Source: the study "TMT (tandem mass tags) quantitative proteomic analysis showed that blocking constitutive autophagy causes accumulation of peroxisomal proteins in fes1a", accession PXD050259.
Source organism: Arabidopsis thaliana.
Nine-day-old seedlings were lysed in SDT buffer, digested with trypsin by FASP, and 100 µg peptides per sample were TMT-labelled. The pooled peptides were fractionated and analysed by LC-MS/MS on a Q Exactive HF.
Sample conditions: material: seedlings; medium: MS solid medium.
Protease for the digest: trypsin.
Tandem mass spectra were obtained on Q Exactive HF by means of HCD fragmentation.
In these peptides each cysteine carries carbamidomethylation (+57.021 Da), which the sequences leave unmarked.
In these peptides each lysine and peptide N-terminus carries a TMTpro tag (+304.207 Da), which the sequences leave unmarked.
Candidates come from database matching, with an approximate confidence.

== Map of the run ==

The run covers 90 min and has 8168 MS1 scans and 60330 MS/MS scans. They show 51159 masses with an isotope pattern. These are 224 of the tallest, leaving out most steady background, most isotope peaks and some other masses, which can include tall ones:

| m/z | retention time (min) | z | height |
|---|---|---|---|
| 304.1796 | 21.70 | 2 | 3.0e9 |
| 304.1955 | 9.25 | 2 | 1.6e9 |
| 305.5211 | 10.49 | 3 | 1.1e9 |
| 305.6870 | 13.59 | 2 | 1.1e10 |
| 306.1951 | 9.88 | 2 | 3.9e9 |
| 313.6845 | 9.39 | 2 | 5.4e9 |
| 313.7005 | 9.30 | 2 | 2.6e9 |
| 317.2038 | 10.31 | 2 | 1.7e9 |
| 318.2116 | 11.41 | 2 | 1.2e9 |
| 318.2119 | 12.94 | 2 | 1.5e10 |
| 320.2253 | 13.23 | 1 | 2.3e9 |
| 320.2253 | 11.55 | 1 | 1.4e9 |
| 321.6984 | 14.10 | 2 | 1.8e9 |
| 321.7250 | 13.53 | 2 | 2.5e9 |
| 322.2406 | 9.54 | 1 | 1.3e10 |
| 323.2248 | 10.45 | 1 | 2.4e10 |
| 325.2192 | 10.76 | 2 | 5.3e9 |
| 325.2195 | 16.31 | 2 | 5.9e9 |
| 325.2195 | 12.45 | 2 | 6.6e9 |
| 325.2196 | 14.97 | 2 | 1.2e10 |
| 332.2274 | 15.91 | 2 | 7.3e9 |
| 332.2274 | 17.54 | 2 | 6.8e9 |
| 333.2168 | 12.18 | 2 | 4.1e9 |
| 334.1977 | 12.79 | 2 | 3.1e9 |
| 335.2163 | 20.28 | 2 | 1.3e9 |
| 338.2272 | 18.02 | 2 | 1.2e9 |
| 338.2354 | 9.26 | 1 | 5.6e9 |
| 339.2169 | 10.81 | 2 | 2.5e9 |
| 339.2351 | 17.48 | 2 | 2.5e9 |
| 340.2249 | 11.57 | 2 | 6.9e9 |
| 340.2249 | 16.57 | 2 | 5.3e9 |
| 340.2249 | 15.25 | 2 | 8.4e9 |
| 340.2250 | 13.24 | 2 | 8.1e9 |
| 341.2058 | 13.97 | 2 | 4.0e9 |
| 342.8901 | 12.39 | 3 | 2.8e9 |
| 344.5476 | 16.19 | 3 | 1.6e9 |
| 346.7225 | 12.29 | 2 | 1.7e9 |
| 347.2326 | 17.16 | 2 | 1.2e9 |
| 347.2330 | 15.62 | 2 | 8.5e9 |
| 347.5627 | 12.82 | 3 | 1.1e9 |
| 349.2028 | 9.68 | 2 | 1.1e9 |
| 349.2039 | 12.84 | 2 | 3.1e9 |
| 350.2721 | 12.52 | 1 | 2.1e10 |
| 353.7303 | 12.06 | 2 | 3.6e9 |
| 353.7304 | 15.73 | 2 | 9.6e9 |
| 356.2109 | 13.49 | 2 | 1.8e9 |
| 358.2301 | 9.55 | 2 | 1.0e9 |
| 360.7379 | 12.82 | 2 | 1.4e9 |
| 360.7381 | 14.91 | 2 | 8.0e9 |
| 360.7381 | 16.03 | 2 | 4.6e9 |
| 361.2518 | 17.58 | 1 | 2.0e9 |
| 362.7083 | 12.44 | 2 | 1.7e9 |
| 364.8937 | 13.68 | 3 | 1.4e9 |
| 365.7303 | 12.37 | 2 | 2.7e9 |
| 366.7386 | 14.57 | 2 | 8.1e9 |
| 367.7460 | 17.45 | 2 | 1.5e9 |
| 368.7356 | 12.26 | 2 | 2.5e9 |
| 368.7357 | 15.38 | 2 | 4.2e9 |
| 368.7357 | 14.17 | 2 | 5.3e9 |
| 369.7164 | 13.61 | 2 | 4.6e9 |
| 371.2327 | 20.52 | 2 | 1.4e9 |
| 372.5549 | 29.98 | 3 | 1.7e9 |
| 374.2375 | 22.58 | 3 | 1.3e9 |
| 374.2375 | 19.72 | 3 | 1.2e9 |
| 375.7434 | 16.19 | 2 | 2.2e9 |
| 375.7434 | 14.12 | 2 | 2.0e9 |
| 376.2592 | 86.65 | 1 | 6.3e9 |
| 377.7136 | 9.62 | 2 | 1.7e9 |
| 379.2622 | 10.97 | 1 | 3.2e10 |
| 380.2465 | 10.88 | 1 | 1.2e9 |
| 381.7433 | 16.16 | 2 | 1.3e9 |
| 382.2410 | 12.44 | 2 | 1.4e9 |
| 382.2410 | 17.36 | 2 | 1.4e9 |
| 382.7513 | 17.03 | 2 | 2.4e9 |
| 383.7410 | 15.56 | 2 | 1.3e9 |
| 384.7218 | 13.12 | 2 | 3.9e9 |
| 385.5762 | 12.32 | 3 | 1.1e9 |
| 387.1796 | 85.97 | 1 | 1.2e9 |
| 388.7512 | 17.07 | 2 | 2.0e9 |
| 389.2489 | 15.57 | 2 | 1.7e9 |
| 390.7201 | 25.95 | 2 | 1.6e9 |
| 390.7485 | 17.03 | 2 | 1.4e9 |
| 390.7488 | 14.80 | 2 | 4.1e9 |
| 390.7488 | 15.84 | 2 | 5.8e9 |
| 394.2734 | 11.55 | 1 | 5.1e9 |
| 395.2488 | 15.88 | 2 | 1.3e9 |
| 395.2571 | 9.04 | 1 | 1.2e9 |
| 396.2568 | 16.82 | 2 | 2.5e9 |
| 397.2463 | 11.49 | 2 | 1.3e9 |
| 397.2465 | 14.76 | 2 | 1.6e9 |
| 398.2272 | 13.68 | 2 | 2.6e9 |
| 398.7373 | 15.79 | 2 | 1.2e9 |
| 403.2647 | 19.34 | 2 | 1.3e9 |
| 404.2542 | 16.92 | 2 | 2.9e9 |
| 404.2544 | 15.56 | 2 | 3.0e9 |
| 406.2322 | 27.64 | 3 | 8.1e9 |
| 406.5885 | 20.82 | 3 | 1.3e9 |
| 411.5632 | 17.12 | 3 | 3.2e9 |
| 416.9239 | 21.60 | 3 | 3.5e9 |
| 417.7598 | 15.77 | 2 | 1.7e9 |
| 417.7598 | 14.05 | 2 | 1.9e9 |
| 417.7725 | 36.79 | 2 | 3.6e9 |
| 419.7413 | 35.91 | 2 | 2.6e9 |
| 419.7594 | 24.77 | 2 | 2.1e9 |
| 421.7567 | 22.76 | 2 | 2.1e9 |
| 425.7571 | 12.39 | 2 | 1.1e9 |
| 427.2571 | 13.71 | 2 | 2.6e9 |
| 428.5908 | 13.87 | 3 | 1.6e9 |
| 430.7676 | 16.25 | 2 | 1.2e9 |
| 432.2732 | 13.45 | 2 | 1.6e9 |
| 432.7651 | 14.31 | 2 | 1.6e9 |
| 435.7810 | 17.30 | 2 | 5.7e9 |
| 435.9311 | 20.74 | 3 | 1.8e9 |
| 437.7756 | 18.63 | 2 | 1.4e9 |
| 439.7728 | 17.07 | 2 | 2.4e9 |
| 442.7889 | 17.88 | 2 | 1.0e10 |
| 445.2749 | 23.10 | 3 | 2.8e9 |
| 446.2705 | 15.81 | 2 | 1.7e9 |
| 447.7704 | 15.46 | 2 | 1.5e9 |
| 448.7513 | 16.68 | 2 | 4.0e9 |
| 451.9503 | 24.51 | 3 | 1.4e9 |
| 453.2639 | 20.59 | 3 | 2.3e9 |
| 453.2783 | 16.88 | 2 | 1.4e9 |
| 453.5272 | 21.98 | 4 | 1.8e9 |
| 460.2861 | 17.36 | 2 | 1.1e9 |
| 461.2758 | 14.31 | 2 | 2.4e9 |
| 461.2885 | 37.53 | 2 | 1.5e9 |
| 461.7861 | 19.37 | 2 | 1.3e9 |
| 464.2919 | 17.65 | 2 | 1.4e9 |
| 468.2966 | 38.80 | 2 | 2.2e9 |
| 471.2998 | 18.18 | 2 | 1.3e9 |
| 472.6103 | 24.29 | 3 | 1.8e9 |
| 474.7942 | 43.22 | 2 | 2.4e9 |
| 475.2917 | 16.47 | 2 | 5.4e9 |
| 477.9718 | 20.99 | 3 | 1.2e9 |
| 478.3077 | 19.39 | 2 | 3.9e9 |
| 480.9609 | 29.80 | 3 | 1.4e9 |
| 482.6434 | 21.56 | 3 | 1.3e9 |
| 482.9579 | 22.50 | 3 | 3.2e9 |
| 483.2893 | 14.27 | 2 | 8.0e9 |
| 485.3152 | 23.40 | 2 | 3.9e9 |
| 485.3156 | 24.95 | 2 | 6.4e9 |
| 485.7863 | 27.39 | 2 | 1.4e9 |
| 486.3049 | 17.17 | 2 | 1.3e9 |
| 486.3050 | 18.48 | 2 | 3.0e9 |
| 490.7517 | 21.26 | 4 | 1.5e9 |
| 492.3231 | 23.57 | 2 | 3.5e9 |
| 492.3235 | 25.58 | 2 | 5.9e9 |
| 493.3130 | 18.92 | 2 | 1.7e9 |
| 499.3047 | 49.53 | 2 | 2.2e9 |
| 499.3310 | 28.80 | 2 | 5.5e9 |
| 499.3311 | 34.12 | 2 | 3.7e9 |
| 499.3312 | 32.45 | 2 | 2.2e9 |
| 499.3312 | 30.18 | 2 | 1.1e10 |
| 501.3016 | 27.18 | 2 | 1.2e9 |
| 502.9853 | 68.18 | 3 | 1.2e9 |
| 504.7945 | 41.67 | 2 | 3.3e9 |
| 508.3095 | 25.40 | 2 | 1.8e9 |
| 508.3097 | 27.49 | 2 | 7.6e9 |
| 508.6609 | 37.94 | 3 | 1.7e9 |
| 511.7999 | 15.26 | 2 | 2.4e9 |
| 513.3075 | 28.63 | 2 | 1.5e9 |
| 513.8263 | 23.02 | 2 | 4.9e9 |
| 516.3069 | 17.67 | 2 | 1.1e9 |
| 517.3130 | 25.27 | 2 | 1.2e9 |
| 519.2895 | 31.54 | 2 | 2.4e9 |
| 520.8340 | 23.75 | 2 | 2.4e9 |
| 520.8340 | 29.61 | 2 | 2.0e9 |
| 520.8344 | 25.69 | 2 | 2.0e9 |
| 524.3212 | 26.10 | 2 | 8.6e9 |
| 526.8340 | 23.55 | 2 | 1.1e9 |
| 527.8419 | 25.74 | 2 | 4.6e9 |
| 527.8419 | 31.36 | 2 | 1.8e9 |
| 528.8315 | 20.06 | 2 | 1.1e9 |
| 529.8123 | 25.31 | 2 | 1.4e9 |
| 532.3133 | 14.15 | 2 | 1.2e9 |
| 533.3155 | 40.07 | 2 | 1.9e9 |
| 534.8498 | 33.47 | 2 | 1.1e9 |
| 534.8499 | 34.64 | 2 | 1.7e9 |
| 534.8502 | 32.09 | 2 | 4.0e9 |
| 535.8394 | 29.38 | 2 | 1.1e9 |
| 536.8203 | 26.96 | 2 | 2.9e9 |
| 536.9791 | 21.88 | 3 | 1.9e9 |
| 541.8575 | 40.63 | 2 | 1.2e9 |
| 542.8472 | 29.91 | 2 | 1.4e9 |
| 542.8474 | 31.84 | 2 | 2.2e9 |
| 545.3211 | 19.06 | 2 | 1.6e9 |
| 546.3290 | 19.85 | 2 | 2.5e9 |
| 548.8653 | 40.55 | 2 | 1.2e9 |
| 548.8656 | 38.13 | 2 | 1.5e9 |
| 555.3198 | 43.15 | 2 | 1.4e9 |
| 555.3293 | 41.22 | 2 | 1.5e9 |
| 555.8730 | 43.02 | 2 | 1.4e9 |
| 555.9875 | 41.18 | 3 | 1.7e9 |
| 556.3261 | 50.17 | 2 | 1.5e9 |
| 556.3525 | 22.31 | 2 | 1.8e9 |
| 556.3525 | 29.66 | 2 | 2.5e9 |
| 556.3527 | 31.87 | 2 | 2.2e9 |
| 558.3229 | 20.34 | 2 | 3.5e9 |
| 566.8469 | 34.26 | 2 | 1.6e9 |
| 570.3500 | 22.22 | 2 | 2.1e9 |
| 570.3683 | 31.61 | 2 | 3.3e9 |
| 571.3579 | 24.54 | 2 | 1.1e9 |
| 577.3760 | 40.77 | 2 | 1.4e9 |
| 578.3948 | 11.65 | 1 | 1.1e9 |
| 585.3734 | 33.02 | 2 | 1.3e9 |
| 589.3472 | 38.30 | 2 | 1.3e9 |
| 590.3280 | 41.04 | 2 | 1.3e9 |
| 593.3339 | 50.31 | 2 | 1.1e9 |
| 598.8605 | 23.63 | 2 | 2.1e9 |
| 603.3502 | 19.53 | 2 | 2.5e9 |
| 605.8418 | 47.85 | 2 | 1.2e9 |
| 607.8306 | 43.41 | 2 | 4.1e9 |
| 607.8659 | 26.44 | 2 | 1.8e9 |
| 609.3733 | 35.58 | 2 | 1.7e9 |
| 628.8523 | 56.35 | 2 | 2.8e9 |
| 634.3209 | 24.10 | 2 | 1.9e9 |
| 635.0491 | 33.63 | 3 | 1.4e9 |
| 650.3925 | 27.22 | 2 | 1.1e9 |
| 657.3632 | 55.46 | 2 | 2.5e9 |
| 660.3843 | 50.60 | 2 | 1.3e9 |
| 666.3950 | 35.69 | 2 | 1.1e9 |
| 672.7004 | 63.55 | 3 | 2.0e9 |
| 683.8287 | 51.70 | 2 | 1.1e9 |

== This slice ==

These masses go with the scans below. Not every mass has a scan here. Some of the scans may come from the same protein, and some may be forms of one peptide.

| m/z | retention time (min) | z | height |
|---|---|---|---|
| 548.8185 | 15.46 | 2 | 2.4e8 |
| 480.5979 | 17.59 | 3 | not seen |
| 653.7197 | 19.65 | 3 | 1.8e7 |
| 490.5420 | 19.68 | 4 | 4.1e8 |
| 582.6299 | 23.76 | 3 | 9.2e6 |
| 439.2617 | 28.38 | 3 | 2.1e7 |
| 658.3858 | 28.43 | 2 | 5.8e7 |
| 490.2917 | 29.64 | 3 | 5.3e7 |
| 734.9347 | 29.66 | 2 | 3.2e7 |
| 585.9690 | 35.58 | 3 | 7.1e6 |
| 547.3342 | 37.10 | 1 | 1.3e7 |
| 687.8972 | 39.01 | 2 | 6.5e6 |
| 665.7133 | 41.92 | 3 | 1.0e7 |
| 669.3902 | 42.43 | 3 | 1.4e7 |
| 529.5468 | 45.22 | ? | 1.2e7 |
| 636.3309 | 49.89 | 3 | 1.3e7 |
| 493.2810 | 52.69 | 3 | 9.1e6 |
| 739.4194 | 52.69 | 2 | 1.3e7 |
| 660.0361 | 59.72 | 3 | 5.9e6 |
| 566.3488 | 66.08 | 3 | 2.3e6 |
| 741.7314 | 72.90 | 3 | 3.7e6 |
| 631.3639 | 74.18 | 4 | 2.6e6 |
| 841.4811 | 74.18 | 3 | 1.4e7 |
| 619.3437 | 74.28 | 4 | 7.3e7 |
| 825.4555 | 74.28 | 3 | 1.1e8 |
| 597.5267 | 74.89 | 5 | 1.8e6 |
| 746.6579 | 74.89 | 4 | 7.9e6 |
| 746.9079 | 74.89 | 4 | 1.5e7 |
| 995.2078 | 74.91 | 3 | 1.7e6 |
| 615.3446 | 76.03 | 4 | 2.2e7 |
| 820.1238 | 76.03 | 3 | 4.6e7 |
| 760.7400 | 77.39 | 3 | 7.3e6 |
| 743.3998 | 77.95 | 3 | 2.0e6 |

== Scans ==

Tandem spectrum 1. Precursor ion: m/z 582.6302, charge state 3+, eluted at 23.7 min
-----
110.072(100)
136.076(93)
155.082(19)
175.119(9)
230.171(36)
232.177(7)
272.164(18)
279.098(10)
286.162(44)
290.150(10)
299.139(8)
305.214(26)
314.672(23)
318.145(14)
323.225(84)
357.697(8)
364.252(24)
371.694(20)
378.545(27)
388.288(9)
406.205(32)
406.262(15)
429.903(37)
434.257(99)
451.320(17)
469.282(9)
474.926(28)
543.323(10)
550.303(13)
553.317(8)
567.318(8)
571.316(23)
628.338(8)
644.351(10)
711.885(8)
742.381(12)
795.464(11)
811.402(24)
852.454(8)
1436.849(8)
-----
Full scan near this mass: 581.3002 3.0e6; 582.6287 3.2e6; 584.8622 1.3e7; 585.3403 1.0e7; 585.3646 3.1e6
Best candidate: unknown

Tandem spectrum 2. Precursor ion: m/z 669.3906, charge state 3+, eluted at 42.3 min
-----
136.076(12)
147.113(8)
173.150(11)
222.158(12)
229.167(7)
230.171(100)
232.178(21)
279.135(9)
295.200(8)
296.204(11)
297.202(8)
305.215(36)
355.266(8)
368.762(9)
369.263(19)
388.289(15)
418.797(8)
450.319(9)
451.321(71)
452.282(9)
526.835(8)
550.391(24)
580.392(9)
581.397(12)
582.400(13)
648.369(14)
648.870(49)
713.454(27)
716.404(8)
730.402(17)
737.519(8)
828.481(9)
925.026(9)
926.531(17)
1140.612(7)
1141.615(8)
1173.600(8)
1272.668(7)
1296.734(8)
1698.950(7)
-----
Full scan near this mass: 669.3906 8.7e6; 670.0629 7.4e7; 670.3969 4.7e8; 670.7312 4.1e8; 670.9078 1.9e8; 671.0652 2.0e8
Best candidate: KTVDENYPK (prob. 0.40)
Fragment ions: 136.076 = immonium Y | 305.215 = cleaved tag | 369.263 = b1^2 | 451.321 = y1 | 526.835 = b4^2 | 737.519 = b1

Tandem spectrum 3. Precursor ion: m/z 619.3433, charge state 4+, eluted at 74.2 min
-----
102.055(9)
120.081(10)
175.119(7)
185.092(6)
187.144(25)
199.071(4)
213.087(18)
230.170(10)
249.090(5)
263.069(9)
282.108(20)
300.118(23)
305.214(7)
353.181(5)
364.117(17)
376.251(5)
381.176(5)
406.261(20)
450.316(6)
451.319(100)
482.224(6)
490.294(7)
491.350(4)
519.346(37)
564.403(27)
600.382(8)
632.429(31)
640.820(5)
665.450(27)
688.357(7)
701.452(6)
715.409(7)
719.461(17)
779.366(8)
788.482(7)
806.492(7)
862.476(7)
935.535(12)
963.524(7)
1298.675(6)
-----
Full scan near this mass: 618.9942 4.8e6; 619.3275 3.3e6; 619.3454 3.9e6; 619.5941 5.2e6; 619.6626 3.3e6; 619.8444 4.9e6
Best candidate: TILSSETM(+15.99)DIPDSVTIK (prob. 0.99)
Fragment ions: 102.055 = immonium E | 185.092 = internal PD-CO | 213.087 = internal PD | 249.090 = internal TM(+15.99) | 263.069 = internal M(+15.99)D | 282.108 = internal PDS-H2O | 300.118 = internal PDS | 305.214 = cleaved tag | 364.117 = internal TM(+15.99)D | 406.261 = b1 | 451.319 = y1 | 491.350 = a2 | 519.346 = b2 | 564.403 = y2 | 632.429 = b3 | 665.450 = y3 | 701.452 = b4-H2O | 719.461 = b4 | 788.482 = b5-H2O | 806.492 = b5 | 935.535 = b6
Probable second peptide in the scan: AGGECLTFDQLALR (3+, m/z 618.99): 175.119 = y1 | 490.294 = b3 | 600.382 = y5 | 715.409 = y6 | 779.366 = b5 | 862.476 = y7 | 963.524 = y8

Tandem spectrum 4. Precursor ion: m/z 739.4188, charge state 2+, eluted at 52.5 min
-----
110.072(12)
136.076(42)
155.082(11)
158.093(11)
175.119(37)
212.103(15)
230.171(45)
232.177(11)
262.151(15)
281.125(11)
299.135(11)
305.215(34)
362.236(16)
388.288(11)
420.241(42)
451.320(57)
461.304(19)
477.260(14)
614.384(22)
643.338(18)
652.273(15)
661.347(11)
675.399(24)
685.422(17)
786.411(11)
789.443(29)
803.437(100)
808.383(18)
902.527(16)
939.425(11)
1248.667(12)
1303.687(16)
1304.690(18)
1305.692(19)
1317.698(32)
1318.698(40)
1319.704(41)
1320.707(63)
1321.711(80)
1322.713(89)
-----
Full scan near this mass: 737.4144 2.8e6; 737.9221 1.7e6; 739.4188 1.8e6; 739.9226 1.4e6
Best candidate: GVVDNLVSNTR (prob. 0.99)
Fragment ions: 158.093 = y1-NH3 | 175.119 = y1 | 305.215 = cleaved tag | 362.236 = b1 | 461.304 = b2 | 675.399 = b4 | 786.411 = y7-NH3 | 789.443 = b5 | 803.437 = y7 | 902.527 = b6

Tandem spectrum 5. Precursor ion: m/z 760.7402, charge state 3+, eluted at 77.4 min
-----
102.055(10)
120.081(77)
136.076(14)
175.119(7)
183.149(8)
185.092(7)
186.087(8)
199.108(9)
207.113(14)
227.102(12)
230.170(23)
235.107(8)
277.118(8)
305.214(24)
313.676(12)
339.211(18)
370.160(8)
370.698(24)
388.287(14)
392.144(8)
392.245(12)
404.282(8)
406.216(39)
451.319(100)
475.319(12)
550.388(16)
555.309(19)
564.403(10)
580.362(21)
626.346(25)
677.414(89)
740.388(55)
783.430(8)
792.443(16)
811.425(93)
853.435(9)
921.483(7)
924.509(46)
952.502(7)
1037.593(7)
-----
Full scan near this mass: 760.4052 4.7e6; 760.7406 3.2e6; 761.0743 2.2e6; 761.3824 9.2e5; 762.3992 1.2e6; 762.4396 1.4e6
Best candidate: SYANALISSFEDPEK selected as M+1 (prob. 0.99)
Fragment ions: 102.055 = immonium E | 120.081 = immonium F | 136.076 = immonium Y | 186.087 = internal AN | 199.108 = internal PE-CO | 207.113 = internal YA-CO | 227.102 = internal PE | 235.107 = internal YA | 277.118 = internal FE | 305.214 = cleaved tag | 339.211 = y3^2 | 392.144 = internal FED | 392.245 = b1 | 451.319 = y1 | 555.309 = b2 | 580.362 = y2 | 626.346 = b3 | 677.414 = y3 | 740.388 = b4 | 783.430 = a5 | 792.443 = y4 | 811.425 = b5 | 921.483 = y5 | 924.509 = b6 | 1037.593 = b7

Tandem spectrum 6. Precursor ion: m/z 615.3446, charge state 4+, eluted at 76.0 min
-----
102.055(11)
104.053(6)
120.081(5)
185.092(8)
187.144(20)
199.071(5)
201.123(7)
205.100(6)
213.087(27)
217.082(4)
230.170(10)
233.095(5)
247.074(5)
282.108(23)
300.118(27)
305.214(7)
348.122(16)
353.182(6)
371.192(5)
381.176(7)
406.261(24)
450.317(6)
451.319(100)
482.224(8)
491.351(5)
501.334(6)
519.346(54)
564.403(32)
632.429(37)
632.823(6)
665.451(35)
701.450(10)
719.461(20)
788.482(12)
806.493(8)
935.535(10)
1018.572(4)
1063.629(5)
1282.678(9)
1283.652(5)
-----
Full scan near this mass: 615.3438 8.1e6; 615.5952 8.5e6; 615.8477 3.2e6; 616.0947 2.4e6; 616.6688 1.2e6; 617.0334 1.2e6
Relative to scan 3, this peptide measures about 15.99 Da lighter. The peaks in common include that scan's b2, b3, b4, b5, b6, y1, y2 and y3.
Best candidate: TILSSETMDIPDSVTIK (prob. 0.99)
Fragment ions: 102.055 = immonium E | 104.053 = immonium M | 185.092 = internal PD-CO | 199.071 = internal SE-H2O | 201.123 = internal LS | 205.100 = internal TM-CO | 213.087 = internal PD | 217.082 = internal SE | 233.095 = internal TM | 247.074 = internal MD | 282.108 = internal PDS-H2O | 300.118 = internal PDS | 305.214 = cleaved tag | 348.122 = internal TMD | 406.261 = b1 | 451.319 = y1 | 491.351 = a2 | 501.334 = b2-H2O | 519.346 = b2 | 564.403 = y2 | 632.429 = b3 | 665.451 = y3 | 701.450 = b4-H2O | 719.461 = b4 | 788.482 = b5-H2O | 806.493 = b5 | 935.535 = b6 | 1018.572 = b7-H2O | 1063.629 = y7

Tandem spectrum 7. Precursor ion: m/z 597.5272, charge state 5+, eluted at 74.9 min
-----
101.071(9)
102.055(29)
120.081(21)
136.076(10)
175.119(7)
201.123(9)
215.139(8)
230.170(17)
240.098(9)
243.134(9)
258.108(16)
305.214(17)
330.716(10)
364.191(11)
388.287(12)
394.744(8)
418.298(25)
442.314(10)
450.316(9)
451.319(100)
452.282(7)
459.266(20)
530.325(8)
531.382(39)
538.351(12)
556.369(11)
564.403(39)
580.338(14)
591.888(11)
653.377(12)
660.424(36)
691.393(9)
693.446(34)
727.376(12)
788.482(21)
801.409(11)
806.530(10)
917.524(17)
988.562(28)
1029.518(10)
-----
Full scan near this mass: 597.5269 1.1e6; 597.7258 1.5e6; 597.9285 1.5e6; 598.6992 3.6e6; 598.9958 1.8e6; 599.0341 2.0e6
Best candidate: FQM(+15.99)LETSSVDDDLADLKK (prob. 0.90)
Fragment ions: 101.071 = immonium Q | 102.055 = immonium E | 120.081 = immonium F | 305.214 = cleaved tag | 442.314 = y2^2 | 451.319 = y1 | 452.282 = b1 | 556.369 = y4^2 | 580.338 = b2 | 591.888 = y5^2 | 727.376 = b3

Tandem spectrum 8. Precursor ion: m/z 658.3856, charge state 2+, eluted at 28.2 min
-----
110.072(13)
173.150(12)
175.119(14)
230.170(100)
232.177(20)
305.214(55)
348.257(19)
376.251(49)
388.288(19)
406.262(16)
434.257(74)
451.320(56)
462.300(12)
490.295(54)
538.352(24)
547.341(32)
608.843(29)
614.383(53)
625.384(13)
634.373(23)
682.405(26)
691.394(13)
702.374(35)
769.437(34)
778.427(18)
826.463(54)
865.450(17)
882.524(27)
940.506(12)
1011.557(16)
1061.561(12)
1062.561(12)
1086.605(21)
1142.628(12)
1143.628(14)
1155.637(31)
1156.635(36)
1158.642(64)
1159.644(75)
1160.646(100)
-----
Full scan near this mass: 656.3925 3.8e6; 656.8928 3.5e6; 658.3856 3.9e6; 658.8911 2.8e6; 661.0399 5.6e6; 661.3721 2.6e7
Best candidate: ELSGSSK (prob. 0.90)
Fragment ions: 305.214 = cleaved tag | 406.262 = a1 | 434.257 = b1 | 451.320 = y1 | 538.352 = y2 | 547.341 = b2 | 625.384 = y3 | 634.373 = b3 | 682.405 = y4 | 691.394 = b4 | 769.437 = y5 | 778.427 = b5 | 882.524 = y6

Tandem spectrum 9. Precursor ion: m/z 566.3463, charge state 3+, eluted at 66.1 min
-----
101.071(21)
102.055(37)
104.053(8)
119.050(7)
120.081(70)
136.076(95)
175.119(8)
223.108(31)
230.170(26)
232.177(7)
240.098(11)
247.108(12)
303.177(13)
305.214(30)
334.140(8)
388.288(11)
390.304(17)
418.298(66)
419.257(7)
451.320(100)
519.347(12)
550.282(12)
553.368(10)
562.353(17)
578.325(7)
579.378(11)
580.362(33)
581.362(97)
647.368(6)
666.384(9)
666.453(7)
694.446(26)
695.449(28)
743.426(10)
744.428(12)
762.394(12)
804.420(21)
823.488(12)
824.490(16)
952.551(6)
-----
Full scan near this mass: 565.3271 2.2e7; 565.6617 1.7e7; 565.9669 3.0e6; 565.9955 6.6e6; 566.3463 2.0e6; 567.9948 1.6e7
Best candidate: no reliable match

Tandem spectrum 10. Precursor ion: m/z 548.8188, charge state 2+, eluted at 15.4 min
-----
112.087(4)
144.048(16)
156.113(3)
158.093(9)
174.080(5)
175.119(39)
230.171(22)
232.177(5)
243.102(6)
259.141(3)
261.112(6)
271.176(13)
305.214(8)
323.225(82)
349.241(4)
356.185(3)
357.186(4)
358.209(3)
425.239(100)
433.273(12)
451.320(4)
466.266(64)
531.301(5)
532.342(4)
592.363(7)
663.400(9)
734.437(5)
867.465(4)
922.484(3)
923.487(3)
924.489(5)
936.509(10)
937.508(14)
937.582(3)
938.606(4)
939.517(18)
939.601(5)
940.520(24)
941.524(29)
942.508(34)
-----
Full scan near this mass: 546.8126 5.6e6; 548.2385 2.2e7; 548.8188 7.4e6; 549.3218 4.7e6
Best candidate: STVAASTR (prob. 0.90)
Fragment ions: 112.087 = immonium R-NH3 | 158.093 = y1-NH3 | 175.119 = y1 | 259.141 = y2-NH3 | 305.214 = cleaved tag | 592.363 = b3 | 663.400 = b4 | 734.437 = b5

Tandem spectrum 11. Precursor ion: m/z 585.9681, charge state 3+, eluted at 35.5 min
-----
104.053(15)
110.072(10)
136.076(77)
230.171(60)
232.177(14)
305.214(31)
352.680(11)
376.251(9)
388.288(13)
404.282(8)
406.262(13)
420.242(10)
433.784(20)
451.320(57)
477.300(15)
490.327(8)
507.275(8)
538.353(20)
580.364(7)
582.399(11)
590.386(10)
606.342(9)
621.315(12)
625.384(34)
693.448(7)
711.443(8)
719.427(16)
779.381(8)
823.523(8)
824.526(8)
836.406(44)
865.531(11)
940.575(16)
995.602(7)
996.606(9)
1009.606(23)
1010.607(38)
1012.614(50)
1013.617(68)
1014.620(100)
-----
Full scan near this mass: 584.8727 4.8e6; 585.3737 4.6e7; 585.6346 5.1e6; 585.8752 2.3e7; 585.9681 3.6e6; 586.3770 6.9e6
Best candidate: DSNTGGYMSSK selected as M+1 (prob. 0.99)
Fragment ions: 104.053 = immonium M | 136.076 = immonium Y | 305.214 = cleaved tag | 420.242 = b1 | 451.320 = y1 | 507.275 = b2 | 538.353 = y2 | 621.315 = b3 | 625.384 = y3 | 779.381 = b5 | 836.406 = b6

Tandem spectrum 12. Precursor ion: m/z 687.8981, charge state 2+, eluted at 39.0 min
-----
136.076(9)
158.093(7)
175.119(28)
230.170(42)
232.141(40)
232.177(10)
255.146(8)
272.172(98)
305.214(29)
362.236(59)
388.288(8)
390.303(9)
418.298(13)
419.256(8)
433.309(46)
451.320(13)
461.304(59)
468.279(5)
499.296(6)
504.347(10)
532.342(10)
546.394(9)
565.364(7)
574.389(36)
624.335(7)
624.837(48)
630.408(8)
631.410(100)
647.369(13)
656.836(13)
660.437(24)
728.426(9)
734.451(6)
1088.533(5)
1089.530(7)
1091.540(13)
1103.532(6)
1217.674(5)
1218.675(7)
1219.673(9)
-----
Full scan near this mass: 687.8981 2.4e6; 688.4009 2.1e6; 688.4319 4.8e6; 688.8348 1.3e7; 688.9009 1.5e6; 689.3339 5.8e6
Best candidate: unassigned

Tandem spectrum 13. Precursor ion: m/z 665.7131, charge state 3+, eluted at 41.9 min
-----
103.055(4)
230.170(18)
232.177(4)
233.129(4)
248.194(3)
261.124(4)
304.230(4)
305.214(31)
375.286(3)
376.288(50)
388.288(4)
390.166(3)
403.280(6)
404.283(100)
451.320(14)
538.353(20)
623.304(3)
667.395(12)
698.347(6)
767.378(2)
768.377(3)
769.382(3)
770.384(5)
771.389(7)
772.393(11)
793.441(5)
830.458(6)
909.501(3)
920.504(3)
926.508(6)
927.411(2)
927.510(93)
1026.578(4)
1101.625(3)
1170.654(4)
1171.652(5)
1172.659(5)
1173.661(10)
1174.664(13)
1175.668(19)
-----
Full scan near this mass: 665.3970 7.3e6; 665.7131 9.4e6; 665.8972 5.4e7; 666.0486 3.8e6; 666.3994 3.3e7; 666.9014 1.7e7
Best candidate: FDDTEEKAK (prob. 0.45)
Fragment ions: 305.214 = cleaved tag | 451.320 = y1

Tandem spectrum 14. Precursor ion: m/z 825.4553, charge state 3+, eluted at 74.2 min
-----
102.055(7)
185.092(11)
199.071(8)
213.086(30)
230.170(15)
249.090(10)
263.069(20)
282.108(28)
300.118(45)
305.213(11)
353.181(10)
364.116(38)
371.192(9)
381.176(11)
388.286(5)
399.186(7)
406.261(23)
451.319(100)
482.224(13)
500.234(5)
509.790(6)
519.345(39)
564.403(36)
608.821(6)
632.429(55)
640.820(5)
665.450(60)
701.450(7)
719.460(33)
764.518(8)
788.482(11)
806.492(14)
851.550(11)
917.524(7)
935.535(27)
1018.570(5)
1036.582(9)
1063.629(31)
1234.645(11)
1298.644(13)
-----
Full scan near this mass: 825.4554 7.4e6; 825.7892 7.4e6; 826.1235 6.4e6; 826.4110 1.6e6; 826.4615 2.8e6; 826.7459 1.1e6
Same neutral mass as scan 3, at another charge and at about the same time. Recurring here: scan 3's b2, b3, b4, b5, b6, y1, y2 and y3.
Best candidate: TILSSETM(+15.99)DIPDSVTIK (prob. 0.99)
Fragment ions: 102.055 = immonium E | 185.092 = internal PD-CO | 213.086 = internal PD | 249.090 = internal TM(+15.99) | 263.069 = internal M(+15.99)D | 282.108 = internal PDS-H2O | 300.118 = internal PDS | 305.213 = cleaved tag | 364.116 = internal TM(+15.99)D | 399.186 = internal PDSV | 406.261 = b1 | 451.319 = y1 | 500.234 = internal PDSVT | 519.345 = b2 | 564.403 = y2 | 632.429 = b3 | 665.450 = y3 | 701.450 = b4-H2O | 719.460 = b4 | 764.518 = y4 | 788.482 = b5-H2O | 806.492 = b5 | 851.550 = y5 | 917.524 = b6-H2O | 935.535 = b6 | 1018.570 = b7-H2O | 1036.582 = b7 | 1063.629 = y7 | 1234.645 = b9-CH4SO | 1298.644 = b9

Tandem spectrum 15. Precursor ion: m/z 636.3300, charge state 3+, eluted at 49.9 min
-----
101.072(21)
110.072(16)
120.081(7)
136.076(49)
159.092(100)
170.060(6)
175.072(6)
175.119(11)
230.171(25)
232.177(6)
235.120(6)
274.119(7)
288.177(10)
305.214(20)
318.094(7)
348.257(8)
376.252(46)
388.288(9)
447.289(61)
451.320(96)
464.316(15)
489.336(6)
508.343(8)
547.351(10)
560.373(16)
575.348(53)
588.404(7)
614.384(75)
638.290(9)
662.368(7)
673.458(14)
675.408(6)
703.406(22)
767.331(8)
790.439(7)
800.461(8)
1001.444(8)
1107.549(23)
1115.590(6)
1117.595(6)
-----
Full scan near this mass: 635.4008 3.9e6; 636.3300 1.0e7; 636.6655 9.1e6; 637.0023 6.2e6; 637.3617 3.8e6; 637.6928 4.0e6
Best candidate: AAQQSSDDWYK (prob. 0.99)
Fragment ions: 101.072 = immonium Q | 136.076 = immonium Y | 159.092 = immonium W | 175.072 = internal SS | 305.214 = cleaved tag | 318.094 = internal SDD | 348.257 = a1 | 376.252 = b1 | 447.289 = b2 | 451.320 = y1 | 547.351 = a3 | 575.348 = b3 | 614.384 = y2 | 675.408 = a4 | 703.406 = b4 | 790.439 = b5 | 800.461 = y3

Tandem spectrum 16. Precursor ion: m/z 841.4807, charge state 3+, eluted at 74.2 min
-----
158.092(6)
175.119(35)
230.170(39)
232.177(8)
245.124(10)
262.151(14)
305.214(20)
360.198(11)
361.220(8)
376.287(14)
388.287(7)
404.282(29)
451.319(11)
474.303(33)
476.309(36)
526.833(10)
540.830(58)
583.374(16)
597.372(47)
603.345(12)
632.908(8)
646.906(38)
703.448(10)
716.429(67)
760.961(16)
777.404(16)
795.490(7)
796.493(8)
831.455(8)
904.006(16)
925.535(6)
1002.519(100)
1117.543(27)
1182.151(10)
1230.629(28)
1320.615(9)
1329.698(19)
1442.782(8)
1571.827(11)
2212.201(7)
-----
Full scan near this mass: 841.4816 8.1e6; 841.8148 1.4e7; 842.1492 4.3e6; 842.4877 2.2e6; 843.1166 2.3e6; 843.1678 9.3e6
Best candidate: VKDEIVLDGNDIELVSR (prob. 0.99)
Fragment ions: 158.092 = y1-NH3 | 175.119 = y1 | 245.124 = y2-NH3 | 262.151 = y2 | 305.214 = cleaved tag | 361.220 = y3 | 376.287 = a1 | 404.282 = b1 | 474.303 = y4 | 476.309 = b3^2 | 540.830 = b4^2 | 597.372 = b5^2 | 603.345 = y5 | 646.906 = b6^2 | 703.448 = b7^2 | 716.429 = y6 | 760.961 = b8^2 | 777.404 = y14-H2O^2 | 831.455 = y7 | 904.006 = b11^2 | 1002.519 = y9 | 1117.543 = y10 | 1230.629 = y11 | 1329.698 = y12 | 1442.782 = y13 | 1571.827 = y14

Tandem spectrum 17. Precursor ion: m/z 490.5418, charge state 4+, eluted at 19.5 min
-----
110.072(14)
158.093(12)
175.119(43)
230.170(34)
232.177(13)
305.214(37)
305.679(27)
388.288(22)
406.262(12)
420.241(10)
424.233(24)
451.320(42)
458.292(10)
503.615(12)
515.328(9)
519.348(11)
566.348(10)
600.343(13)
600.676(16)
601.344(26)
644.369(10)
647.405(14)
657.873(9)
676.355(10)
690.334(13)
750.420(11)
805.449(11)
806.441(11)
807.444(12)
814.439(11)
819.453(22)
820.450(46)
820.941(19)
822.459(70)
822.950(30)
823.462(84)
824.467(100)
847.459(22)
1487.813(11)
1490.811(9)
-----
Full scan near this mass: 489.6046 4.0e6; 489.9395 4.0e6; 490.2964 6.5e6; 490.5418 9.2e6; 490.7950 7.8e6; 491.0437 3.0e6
Best candidate: RAEADKNDK (prob. 0.90)
Fragment ions: 305.214 = cleaved tag | 424.233 = b5^2 | 451.320 = y1 | 503.615 = b8^3 | 515.328 = b2-NH3 | 566.348 = y2 | 644.369 = b3-NH3 | 847.459 = b5 | 1490.811 = b8-H2O

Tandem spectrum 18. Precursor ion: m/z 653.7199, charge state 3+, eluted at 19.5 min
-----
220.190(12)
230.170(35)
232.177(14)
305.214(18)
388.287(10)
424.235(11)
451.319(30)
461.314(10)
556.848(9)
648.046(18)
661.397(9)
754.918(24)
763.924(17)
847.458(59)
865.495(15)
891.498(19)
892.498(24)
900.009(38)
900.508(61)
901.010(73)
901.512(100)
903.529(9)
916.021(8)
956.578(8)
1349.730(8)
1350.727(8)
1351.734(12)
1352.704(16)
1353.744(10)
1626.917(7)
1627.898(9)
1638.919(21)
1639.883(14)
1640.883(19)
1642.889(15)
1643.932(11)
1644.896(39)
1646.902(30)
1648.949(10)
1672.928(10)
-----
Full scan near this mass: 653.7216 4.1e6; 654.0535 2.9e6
The same neutral mass as scan 17, at another charge and at about the same time. Recurring here: that scan's b5, b5^2 and y1.
Best candidate: RAEADKNDK (prob. 0.99)
Fragment ions: 305.214 = cleaved tag | 424.235 = b5^2 | 451.319 = y1 | 461.314 = b1 | 556.848 = y4^2 | 648.046 = precursor-NH3^3 | 661.397 = b3 | 754.918 = b8^2 | 847.458 = b5

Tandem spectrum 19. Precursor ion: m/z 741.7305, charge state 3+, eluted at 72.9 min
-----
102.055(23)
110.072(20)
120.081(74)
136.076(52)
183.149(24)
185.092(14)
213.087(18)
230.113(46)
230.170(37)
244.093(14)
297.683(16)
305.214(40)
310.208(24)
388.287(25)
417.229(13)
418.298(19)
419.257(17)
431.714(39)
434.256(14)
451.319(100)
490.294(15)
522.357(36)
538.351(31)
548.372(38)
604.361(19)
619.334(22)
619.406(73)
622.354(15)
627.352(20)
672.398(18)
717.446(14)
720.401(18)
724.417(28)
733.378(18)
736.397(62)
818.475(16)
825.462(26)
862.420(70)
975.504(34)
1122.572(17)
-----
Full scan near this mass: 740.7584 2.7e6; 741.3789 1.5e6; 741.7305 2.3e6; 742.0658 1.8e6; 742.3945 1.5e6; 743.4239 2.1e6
Best candidate: EGQNEIFYITGESK (prob. 0.99)
Fragment ions: 102.055 = immonium E | 120.081 = immonium F | 136.076 = immonium Y | 305.214 = cleaved tag | 434.256 = b1 | 451.319 = y1 | 538.351 = y2 | 619.334 = b3 | 724.417 = y4 | 733.378 = b4 | 825.462 = y5 | 862.420 = b5 | 975.504 = b6 | 1122.572 = b7

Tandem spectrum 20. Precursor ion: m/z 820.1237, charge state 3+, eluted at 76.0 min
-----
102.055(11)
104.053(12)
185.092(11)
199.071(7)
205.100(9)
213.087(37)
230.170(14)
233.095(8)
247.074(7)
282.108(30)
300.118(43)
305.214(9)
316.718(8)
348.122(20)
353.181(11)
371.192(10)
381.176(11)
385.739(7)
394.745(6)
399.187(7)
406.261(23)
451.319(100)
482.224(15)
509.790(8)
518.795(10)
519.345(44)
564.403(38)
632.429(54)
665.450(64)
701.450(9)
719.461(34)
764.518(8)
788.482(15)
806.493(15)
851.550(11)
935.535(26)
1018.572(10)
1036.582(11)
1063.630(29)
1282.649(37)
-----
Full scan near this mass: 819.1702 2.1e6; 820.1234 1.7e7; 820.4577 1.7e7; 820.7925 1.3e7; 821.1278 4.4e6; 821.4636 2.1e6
The same neutral mass as scan 6, in a different charge state and at about the same time. Shared peaks include scan 6's b3, b4, b5, b6, y1, y2, y3 and y7.
Best candidate: TILSSETMDIPDSVTIK (prob. 0.99)
Fragment ions: 102.055 = immonium E | 104.053 = immonium M | 185.092 = internal PD-CO | 205.100 = internal TM-CO | 213.087 = internal PD | 233.095 = internal TM | 247.074 = internal MD | 282.108 = internal PDS-H2O | 300.118 = internal PDS | 305.214 = cleaved tag | 348.122 = internal TMD | 399.187 = internal PDSV | 406.261 = b1 | 451.319 = y1 | 519.345 = b2 | 564.403 = y2 | 632.429 = b3 | 665.450 = y3 | 701.450 = b4-H2O | 719.461 = b4 | 764.518 = y4 | 788.482 = b5-H2O | 806.493 = b5 | 851.550 = y5 | 935.535 = b6 | 1018.572 = b7-H2O | 1036.582 = b7 | 1063.630 = y7 | 1282.649 = b9

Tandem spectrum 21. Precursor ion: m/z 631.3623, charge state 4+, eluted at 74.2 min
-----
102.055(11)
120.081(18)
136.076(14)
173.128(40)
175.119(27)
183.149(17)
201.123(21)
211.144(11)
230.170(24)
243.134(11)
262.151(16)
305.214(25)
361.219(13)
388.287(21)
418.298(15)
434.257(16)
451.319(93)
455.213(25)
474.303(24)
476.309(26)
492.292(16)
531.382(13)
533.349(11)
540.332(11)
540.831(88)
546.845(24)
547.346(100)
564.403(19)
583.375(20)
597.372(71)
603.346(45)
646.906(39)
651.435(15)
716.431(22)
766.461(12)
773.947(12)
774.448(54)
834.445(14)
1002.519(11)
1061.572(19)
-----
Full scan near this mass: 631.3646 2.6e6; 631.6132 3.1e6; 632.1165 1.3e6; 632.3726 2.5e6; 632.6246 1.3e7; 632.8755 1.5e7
Same neutral mass as scan 16, at another charge and at about the same time. Recurring here: that scan's b6^2, y1, y2, y3, y4, y5, y6 and y9.
Best candidate: VKDEIVLDGNDIELVSR (prob. 0.99)
Fragment ions: 102.055 = immonium E | 175.119 = y1 | 262.151 = y2 | 305.214 = cleaved tag | 361.219 = y3 | 474.303 = y4 | 476.309 = b3^2 | 540.831 = b4^2 | 597.372 = b5^2 | 603.346 = y5 | 646.906 = b6^2 | 716.431 = y6 | 1002.519 = y9

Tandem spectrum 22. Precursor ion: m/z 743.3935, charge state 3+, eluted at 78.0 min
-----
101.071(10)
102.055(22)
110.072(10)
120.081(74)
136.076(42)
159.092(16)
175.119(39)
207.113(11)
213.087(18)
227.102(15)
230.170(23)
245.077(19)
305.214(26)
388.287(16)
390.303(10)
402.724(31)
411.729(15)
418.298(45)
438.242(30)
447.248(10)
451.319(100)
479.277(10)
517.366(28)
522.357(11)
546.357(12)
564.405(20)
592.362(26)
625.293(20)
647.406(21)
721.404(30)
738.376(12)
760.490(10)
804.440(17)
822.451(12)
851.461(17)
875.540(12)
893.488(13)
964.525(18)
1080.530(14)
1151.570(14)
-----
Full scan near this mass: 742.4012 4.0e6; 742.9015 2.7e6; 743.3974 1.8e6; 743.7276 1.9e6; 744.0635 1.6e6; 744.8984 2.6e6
Best candidate: SSLETAALANDLIATYDR (prob. 0.99)
Fragment ions: 102.055 = immonium E | 136.076 = immonium Y | 175.119 = y1 | 305.214 = cleaved tag | 479.277 = b2 | 592.362 = b3 | 625.293 = y5 | 721.404 = b4 | 738.376 = y6 | 804.440 = b5-H2O | 822.451 = b5 | 851.461 = y7 | 893.488 = b6 | 964.525 = b7 | 1080.530 = y9 | 1151.570 = y10

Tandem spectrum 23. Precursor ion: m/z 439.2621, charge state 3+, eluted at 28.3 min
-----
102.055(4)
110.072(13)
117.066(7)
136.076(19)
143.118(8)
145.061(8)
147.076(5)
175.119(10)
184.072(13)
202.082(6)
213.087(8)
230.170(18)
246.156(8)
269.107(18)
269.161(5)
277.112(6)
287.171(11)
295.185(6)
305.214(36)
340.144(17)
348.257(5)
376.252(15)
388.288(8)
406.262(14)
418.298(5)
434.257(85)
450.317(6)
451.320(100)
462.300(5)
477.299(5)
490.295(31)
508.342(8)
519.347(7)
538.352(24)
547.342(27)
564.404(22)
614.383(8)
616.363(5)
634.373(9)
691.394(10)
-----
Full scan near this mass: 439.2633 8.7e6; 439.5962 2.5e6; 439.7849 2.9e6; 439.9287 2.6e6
Same neutral mass as scan 8, in a different charge state and at about the same time. Recurring here: that scan's b1, b2, b3, b4, y1 and y2.
Best candidate: ELSGSSK (prob. 0.99)
Fragment ions: 102.055 = immonium E | 117.066 = internal SG-CO | 145.061 = internal SG | 305.214 = cleaved tag | 406.262 = a1 | 434.257 = b1 | 451.320 = y1 | 519.347 = a2 | 538.352 = y2 | 547.342 = b2 | 616.363 = b3-H2O | 634.373 = b3 | 691.394 = b4

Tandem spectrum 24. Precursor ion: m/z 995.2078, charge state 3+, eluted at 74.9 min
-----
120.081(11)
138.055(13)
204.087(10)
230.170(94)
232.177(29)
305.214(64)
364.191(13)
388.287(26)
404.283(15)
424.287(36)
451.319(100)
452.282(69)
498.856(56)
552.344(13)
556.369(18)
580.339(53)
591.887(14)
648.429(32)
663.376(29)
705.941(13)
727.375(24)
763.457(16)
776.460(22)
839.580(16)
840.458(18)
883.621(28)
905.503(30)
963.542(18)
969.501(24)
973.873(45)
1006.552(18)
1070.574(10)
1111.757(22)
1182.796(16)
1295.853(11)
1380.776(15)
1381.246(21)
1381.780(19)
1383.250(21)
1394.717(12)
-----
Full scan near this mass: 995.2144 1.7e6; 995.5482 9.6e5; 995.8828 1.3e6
Same neutral mass as scan 7, in a different charge state and at about the same time. The peaks in common include that scan's b1, b2, b3, y1, y4^2 and y5^2.
Best candidate: FQM(+15.99)LETSSVDDDLADLKK (prob. 0.99)
Fragment ions: 120.081 = immonium F | 305.214 = cleaved tag | 424.287 = a1 | 451.319 = y1 | 452.282 = b1 | 498.856 = y3^2 | 552.344 = a2 | 556.369 = y4^2 | 580.339 = b2 | 591.887 = y5^2 | 648.429 = y6^2 | 663.376 = b3-CH4SO | 705.941 = y7^2 | 727.375 = b3 | 763.457 = y8^2 | 776.460 = b4-CH4SO | 840.458 = b4 | 883.621 = y2 | 905.503 = y11-NH3^2 | 969.501 = b5 | 973.873 = precursor-CH4SO^3 | 1006.552 = b6-CH4SO | 1295.853 = y6 | 1394.717 = b10-CH4SO

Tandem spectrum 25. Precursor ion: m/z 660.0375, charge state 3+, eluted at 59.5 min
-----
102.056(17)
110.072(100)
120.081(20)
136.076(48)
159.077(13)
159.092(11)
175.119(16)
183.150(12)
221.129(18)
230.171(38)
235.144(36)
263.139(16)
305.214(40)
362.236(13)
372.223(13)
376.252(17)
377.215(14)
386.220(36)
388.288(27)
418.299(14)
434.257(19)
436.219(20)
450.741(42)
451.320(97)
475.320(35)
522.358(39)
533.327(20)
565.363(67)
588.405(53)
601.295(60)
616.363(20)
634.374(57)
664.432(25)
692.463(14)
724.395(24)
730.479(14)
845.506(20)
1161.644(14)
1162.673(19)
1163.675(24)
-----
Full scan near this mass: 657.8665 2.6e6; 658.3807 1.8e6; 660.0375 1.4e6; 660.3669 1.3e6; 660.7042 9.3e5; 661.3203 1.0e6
Best candidate: EVTHEWDLVNK (prob. 0.99)
Fragment ions: 102.056 = immonium E | 110.072 = immonium H | 159.092 = immonium W | 305.214 = cleaved tag | 377.215 = b4-H2O^2 | 386.220 = b4^2 | 434.257 = b1 | 450.741 = b5^2 | 451.320 = y1 | 533.327 = b2 | 565.363 = y2 | 601.295 = b7^2 | 616.363 = b3-H2O | 634.374 = b3 | 664.432 = y3

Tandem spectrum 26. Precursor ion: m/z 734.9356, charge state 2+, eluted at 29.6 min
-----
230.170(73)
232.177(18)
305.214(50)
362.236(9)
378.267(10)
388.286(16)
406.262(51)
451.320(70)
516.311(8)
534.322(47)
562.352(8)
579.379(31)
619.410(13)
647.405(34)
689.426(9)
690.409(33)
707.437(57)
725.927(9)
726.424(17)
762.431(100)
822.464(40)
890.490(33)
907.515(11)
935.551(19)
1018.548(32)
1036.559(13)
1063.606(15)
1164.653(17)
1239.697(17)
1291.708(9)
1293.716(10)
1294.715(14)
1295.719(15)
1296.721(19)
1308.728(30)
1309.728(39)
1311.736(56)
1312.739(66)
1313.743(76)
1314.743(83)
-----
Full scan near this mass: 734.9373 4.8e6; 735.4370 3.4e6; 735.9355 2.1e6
Best candidate: TQLDQQK (prob. 0.99)
Fragment ions: 305.214 = cleaved tag | 378.267 = a1 | 406.262 = b1 | 451.320 = y1 | 516.311 = b2-H2O | 534.322 = b2 | 562.352 = y2-NH3 | 579.379 = y2 | 619.410 = a3 | 647.405 = b3 | 689.426 = y3-H2O | 690.409 = y3-NH3 | 707.437 = y3 | 725.927 = precursor-H2O^2 | 726.424 = precursor-NH3^2 | 762.431 = b4 | 822.464 = y4 | 890.490 = b5 | 935.551 = y5 | 1018.548 = b6 | 1063.606 = y6

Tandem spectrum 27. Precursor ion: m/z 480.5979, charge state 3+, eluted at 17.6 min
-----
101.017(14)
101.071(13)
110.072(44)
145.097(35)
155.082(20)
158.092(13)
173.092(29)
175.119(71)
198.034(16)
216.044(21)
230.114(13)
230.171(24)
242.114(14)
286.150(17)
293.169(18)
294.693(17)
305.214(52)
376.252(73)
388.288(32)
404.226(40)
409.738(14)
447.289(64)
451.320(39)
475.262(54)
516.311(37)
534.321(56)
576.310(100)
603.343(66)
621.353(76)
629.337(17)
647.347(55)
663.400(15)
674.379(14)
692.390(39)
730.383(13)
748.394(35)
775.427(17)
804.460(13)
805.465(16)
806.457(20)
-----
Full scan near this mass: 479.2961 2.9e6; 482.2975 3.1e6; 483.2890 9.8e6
Best candidate: AASSATATATQR (prob. 0.99)
Fragment ions: 101.071 = immonium Q | 145.097 = internal AT-CO | 155.082 = internal AT-H2O | 158.092 = y1-NH3 | 173.092 = internal AT | 175.119 = y1 | 230.114 = internal TQ | 286.150 = y2-NH3 | 305.214 = cleaved tag | 376.252 = b1 | 404.226 = y3 | 447.289 = b2 | 475.262 = y4 | 516.311 = b3-H2O | 534.321 = b3 | 576.310 = y5 | 603.343 = b4-H2O | 621.353 = b4 | 629.337 = y6-H2O | 647.347 = y6 | 674.379 = b5-H2O | 692.390 = b5 | 730.383 = y7-H2O | 748.394 = y7 | 775.427 = b6-H2O

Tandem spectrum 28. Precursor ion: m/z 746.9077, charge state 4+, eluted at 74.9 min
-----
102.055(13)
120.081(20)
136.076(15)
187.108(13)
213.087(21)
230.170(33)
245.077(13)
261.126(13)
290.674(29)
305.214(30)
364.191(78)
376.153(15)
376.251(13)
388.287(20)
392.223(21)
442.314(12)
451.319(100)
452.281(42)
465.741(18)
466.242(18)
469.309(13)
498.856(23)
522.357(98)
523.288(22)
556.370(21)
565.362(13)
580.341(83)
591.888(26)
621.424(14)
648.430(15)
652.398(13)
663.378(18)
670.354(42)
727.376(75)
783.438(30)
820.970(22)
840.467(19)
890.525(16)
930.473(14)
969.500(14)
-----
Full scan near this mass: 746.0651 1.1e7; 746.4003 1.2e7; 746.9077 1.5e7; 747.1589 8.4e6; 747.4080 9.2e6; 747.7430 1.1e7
Best candidate: FQM(+15.99)LETSSVDDDLADLKK selected as M+1 (prob. 0.99)
Fragment ions: 102.055 = immonium E | 120.081 = immonium F | 187.108 = internal SV | 261.126 = internal M(+15.99)L | 305.214 = cleaved tag | 442.314 = y2^2 | 451.319 = y1 | 452.281 = b1 | 498.856 = y3^2 | 556.370 = y4^2 | 580.341 = b2 | 591.888 = y5^2 | 648.430 = y6^2 | 663.378 = b3-CH4SO | 727.376 = b3 | 820.970 = y9^2 | 840.467 = b4 | 969.500 = b5

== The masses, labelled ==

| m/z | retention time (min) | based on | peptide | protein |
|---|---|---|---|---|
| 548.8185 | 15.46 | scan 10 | STVAASTR | VIPP1 |
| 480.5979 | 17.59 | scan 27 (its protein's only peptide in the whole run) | AASSATATATQR | PB1 domain-containing protein (A0A654F9N1) (rests on one peptide) |
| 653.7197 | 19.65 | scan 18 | RAEADKNDK | HSP90-4 (or a close relative) |
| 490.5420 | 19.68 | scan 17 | RAEADKNDK | HSP90-4 (or a close relative) |
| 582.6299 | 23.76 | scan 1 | unassigned | - |
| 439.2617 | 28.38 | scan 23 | ELSGSSK | VIPP1 (or a close relative) |
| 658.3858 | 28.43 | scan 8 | ELSGSSK | VIPP1 (or a close relative) |
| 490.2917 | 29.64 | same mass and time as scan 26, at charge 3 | TQLDQQK | VIPP1 |
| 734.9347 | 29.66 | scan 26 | TQLDQQK | VIPP1 |
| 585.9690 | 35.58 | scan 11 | DSNTGGYMSSK selected as M+1 | HSP90-4 |
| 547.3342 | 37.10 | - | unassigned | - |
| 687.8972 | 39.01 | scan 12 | unassigned | - |
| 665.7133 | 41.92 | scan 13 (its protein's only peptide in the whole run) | FDDTEEKAK (only a guess) | At5g47840, if the peptide is right (rests on one peptide) |
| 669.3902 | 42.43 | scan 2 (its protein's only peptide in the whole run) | KTVDENYPK (only a guess) | DYAD, if the peptide is right (rests on one peptide) |
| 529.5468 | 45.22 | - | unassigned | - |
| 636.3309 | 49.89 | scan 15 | AAQQSSDDWYK | VIPP1 |
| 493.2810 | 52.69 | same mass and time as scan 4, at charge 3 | GVVDNLVSNTR | VIPP1 |
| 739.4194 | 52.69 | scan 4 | GVVDNLVSNTR | VIPP1 |
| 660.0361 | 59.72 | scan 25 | EVTHEWDLVNK | HSP90-4 |
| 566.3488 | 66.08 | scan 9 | unassigned | - |
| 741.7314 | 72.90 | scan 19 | EGQNEIFYITGESK | HSP90-4 |
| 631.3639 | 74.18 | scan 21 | VKDEIVLDGNDIELVSR | RPL9B |
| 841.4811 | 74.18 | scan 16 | VKDEIVLDGNDIELVSR | RPL9B |
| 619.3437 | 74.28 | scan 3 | TILSSETM(+15.99)DIPDSVTIK | RPL9B |
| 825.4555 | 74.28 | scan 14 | TILSSETM(+15.99)DIPDSVTIK | RPL9B |
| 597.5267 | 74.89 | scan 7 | FQM(+15.99)LETSSVDDDLADLKK | VIPP1 |
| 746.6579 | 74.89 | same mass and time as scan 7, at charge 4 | FQM(+15.99)LETSSVDDDLADLKK | VIPP1 |
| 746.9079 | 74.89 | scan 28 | FQM(+15.99)LETSSVDDDLADLKK selected as M+1 | VIPP1 |
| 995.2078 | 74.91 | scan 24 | FQM(+15.99)LETSSVDDDLADLKK | VIPP1 |
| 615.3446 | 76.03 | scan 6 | TILSSETMDIPDSVTIK | RPL9B |
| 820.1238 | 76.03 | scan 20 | TILSSETMDIPDSVTIK | RPL9B |
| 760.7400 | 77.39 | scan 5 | SYANALISSFEDPEK selected as M+1 | VIPP1 |
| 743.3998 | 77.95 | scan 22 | SSLETAALANDLIATYDR | Uncharacterized protein (A0A5S9XNX4) |

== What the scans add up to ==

- Scans 3, 6, 14, 16, 20 and 21: 2 peptides of Large ribosomal subunit protein uL6z/uL6y (RPL9B, P49209). These scans cover residues 3-19 and 143-159 of its 194 residues.
- Scans 4, 5, 7, 8, 10, 15, 23, 24, 26 and 28: 7 peptides of Membrane-associated protein VIPP1, chloroplastic (VIPP1, O80796). These scans cover residues 84-98, 134-144, 177-194, 268-292 and 301-308 of its 330 residues. 1 of the peptides could also come from a close relative.
- Scans 11, 17, 18, 19 and 25: 4 peptides of Heat shock protein 90-4 (HSP90-4, O03986). These scans cover residues 253-263, 457-470, 592-602 and 620-628 of its 699 residues. 1 of the peptides could also come from a close relative.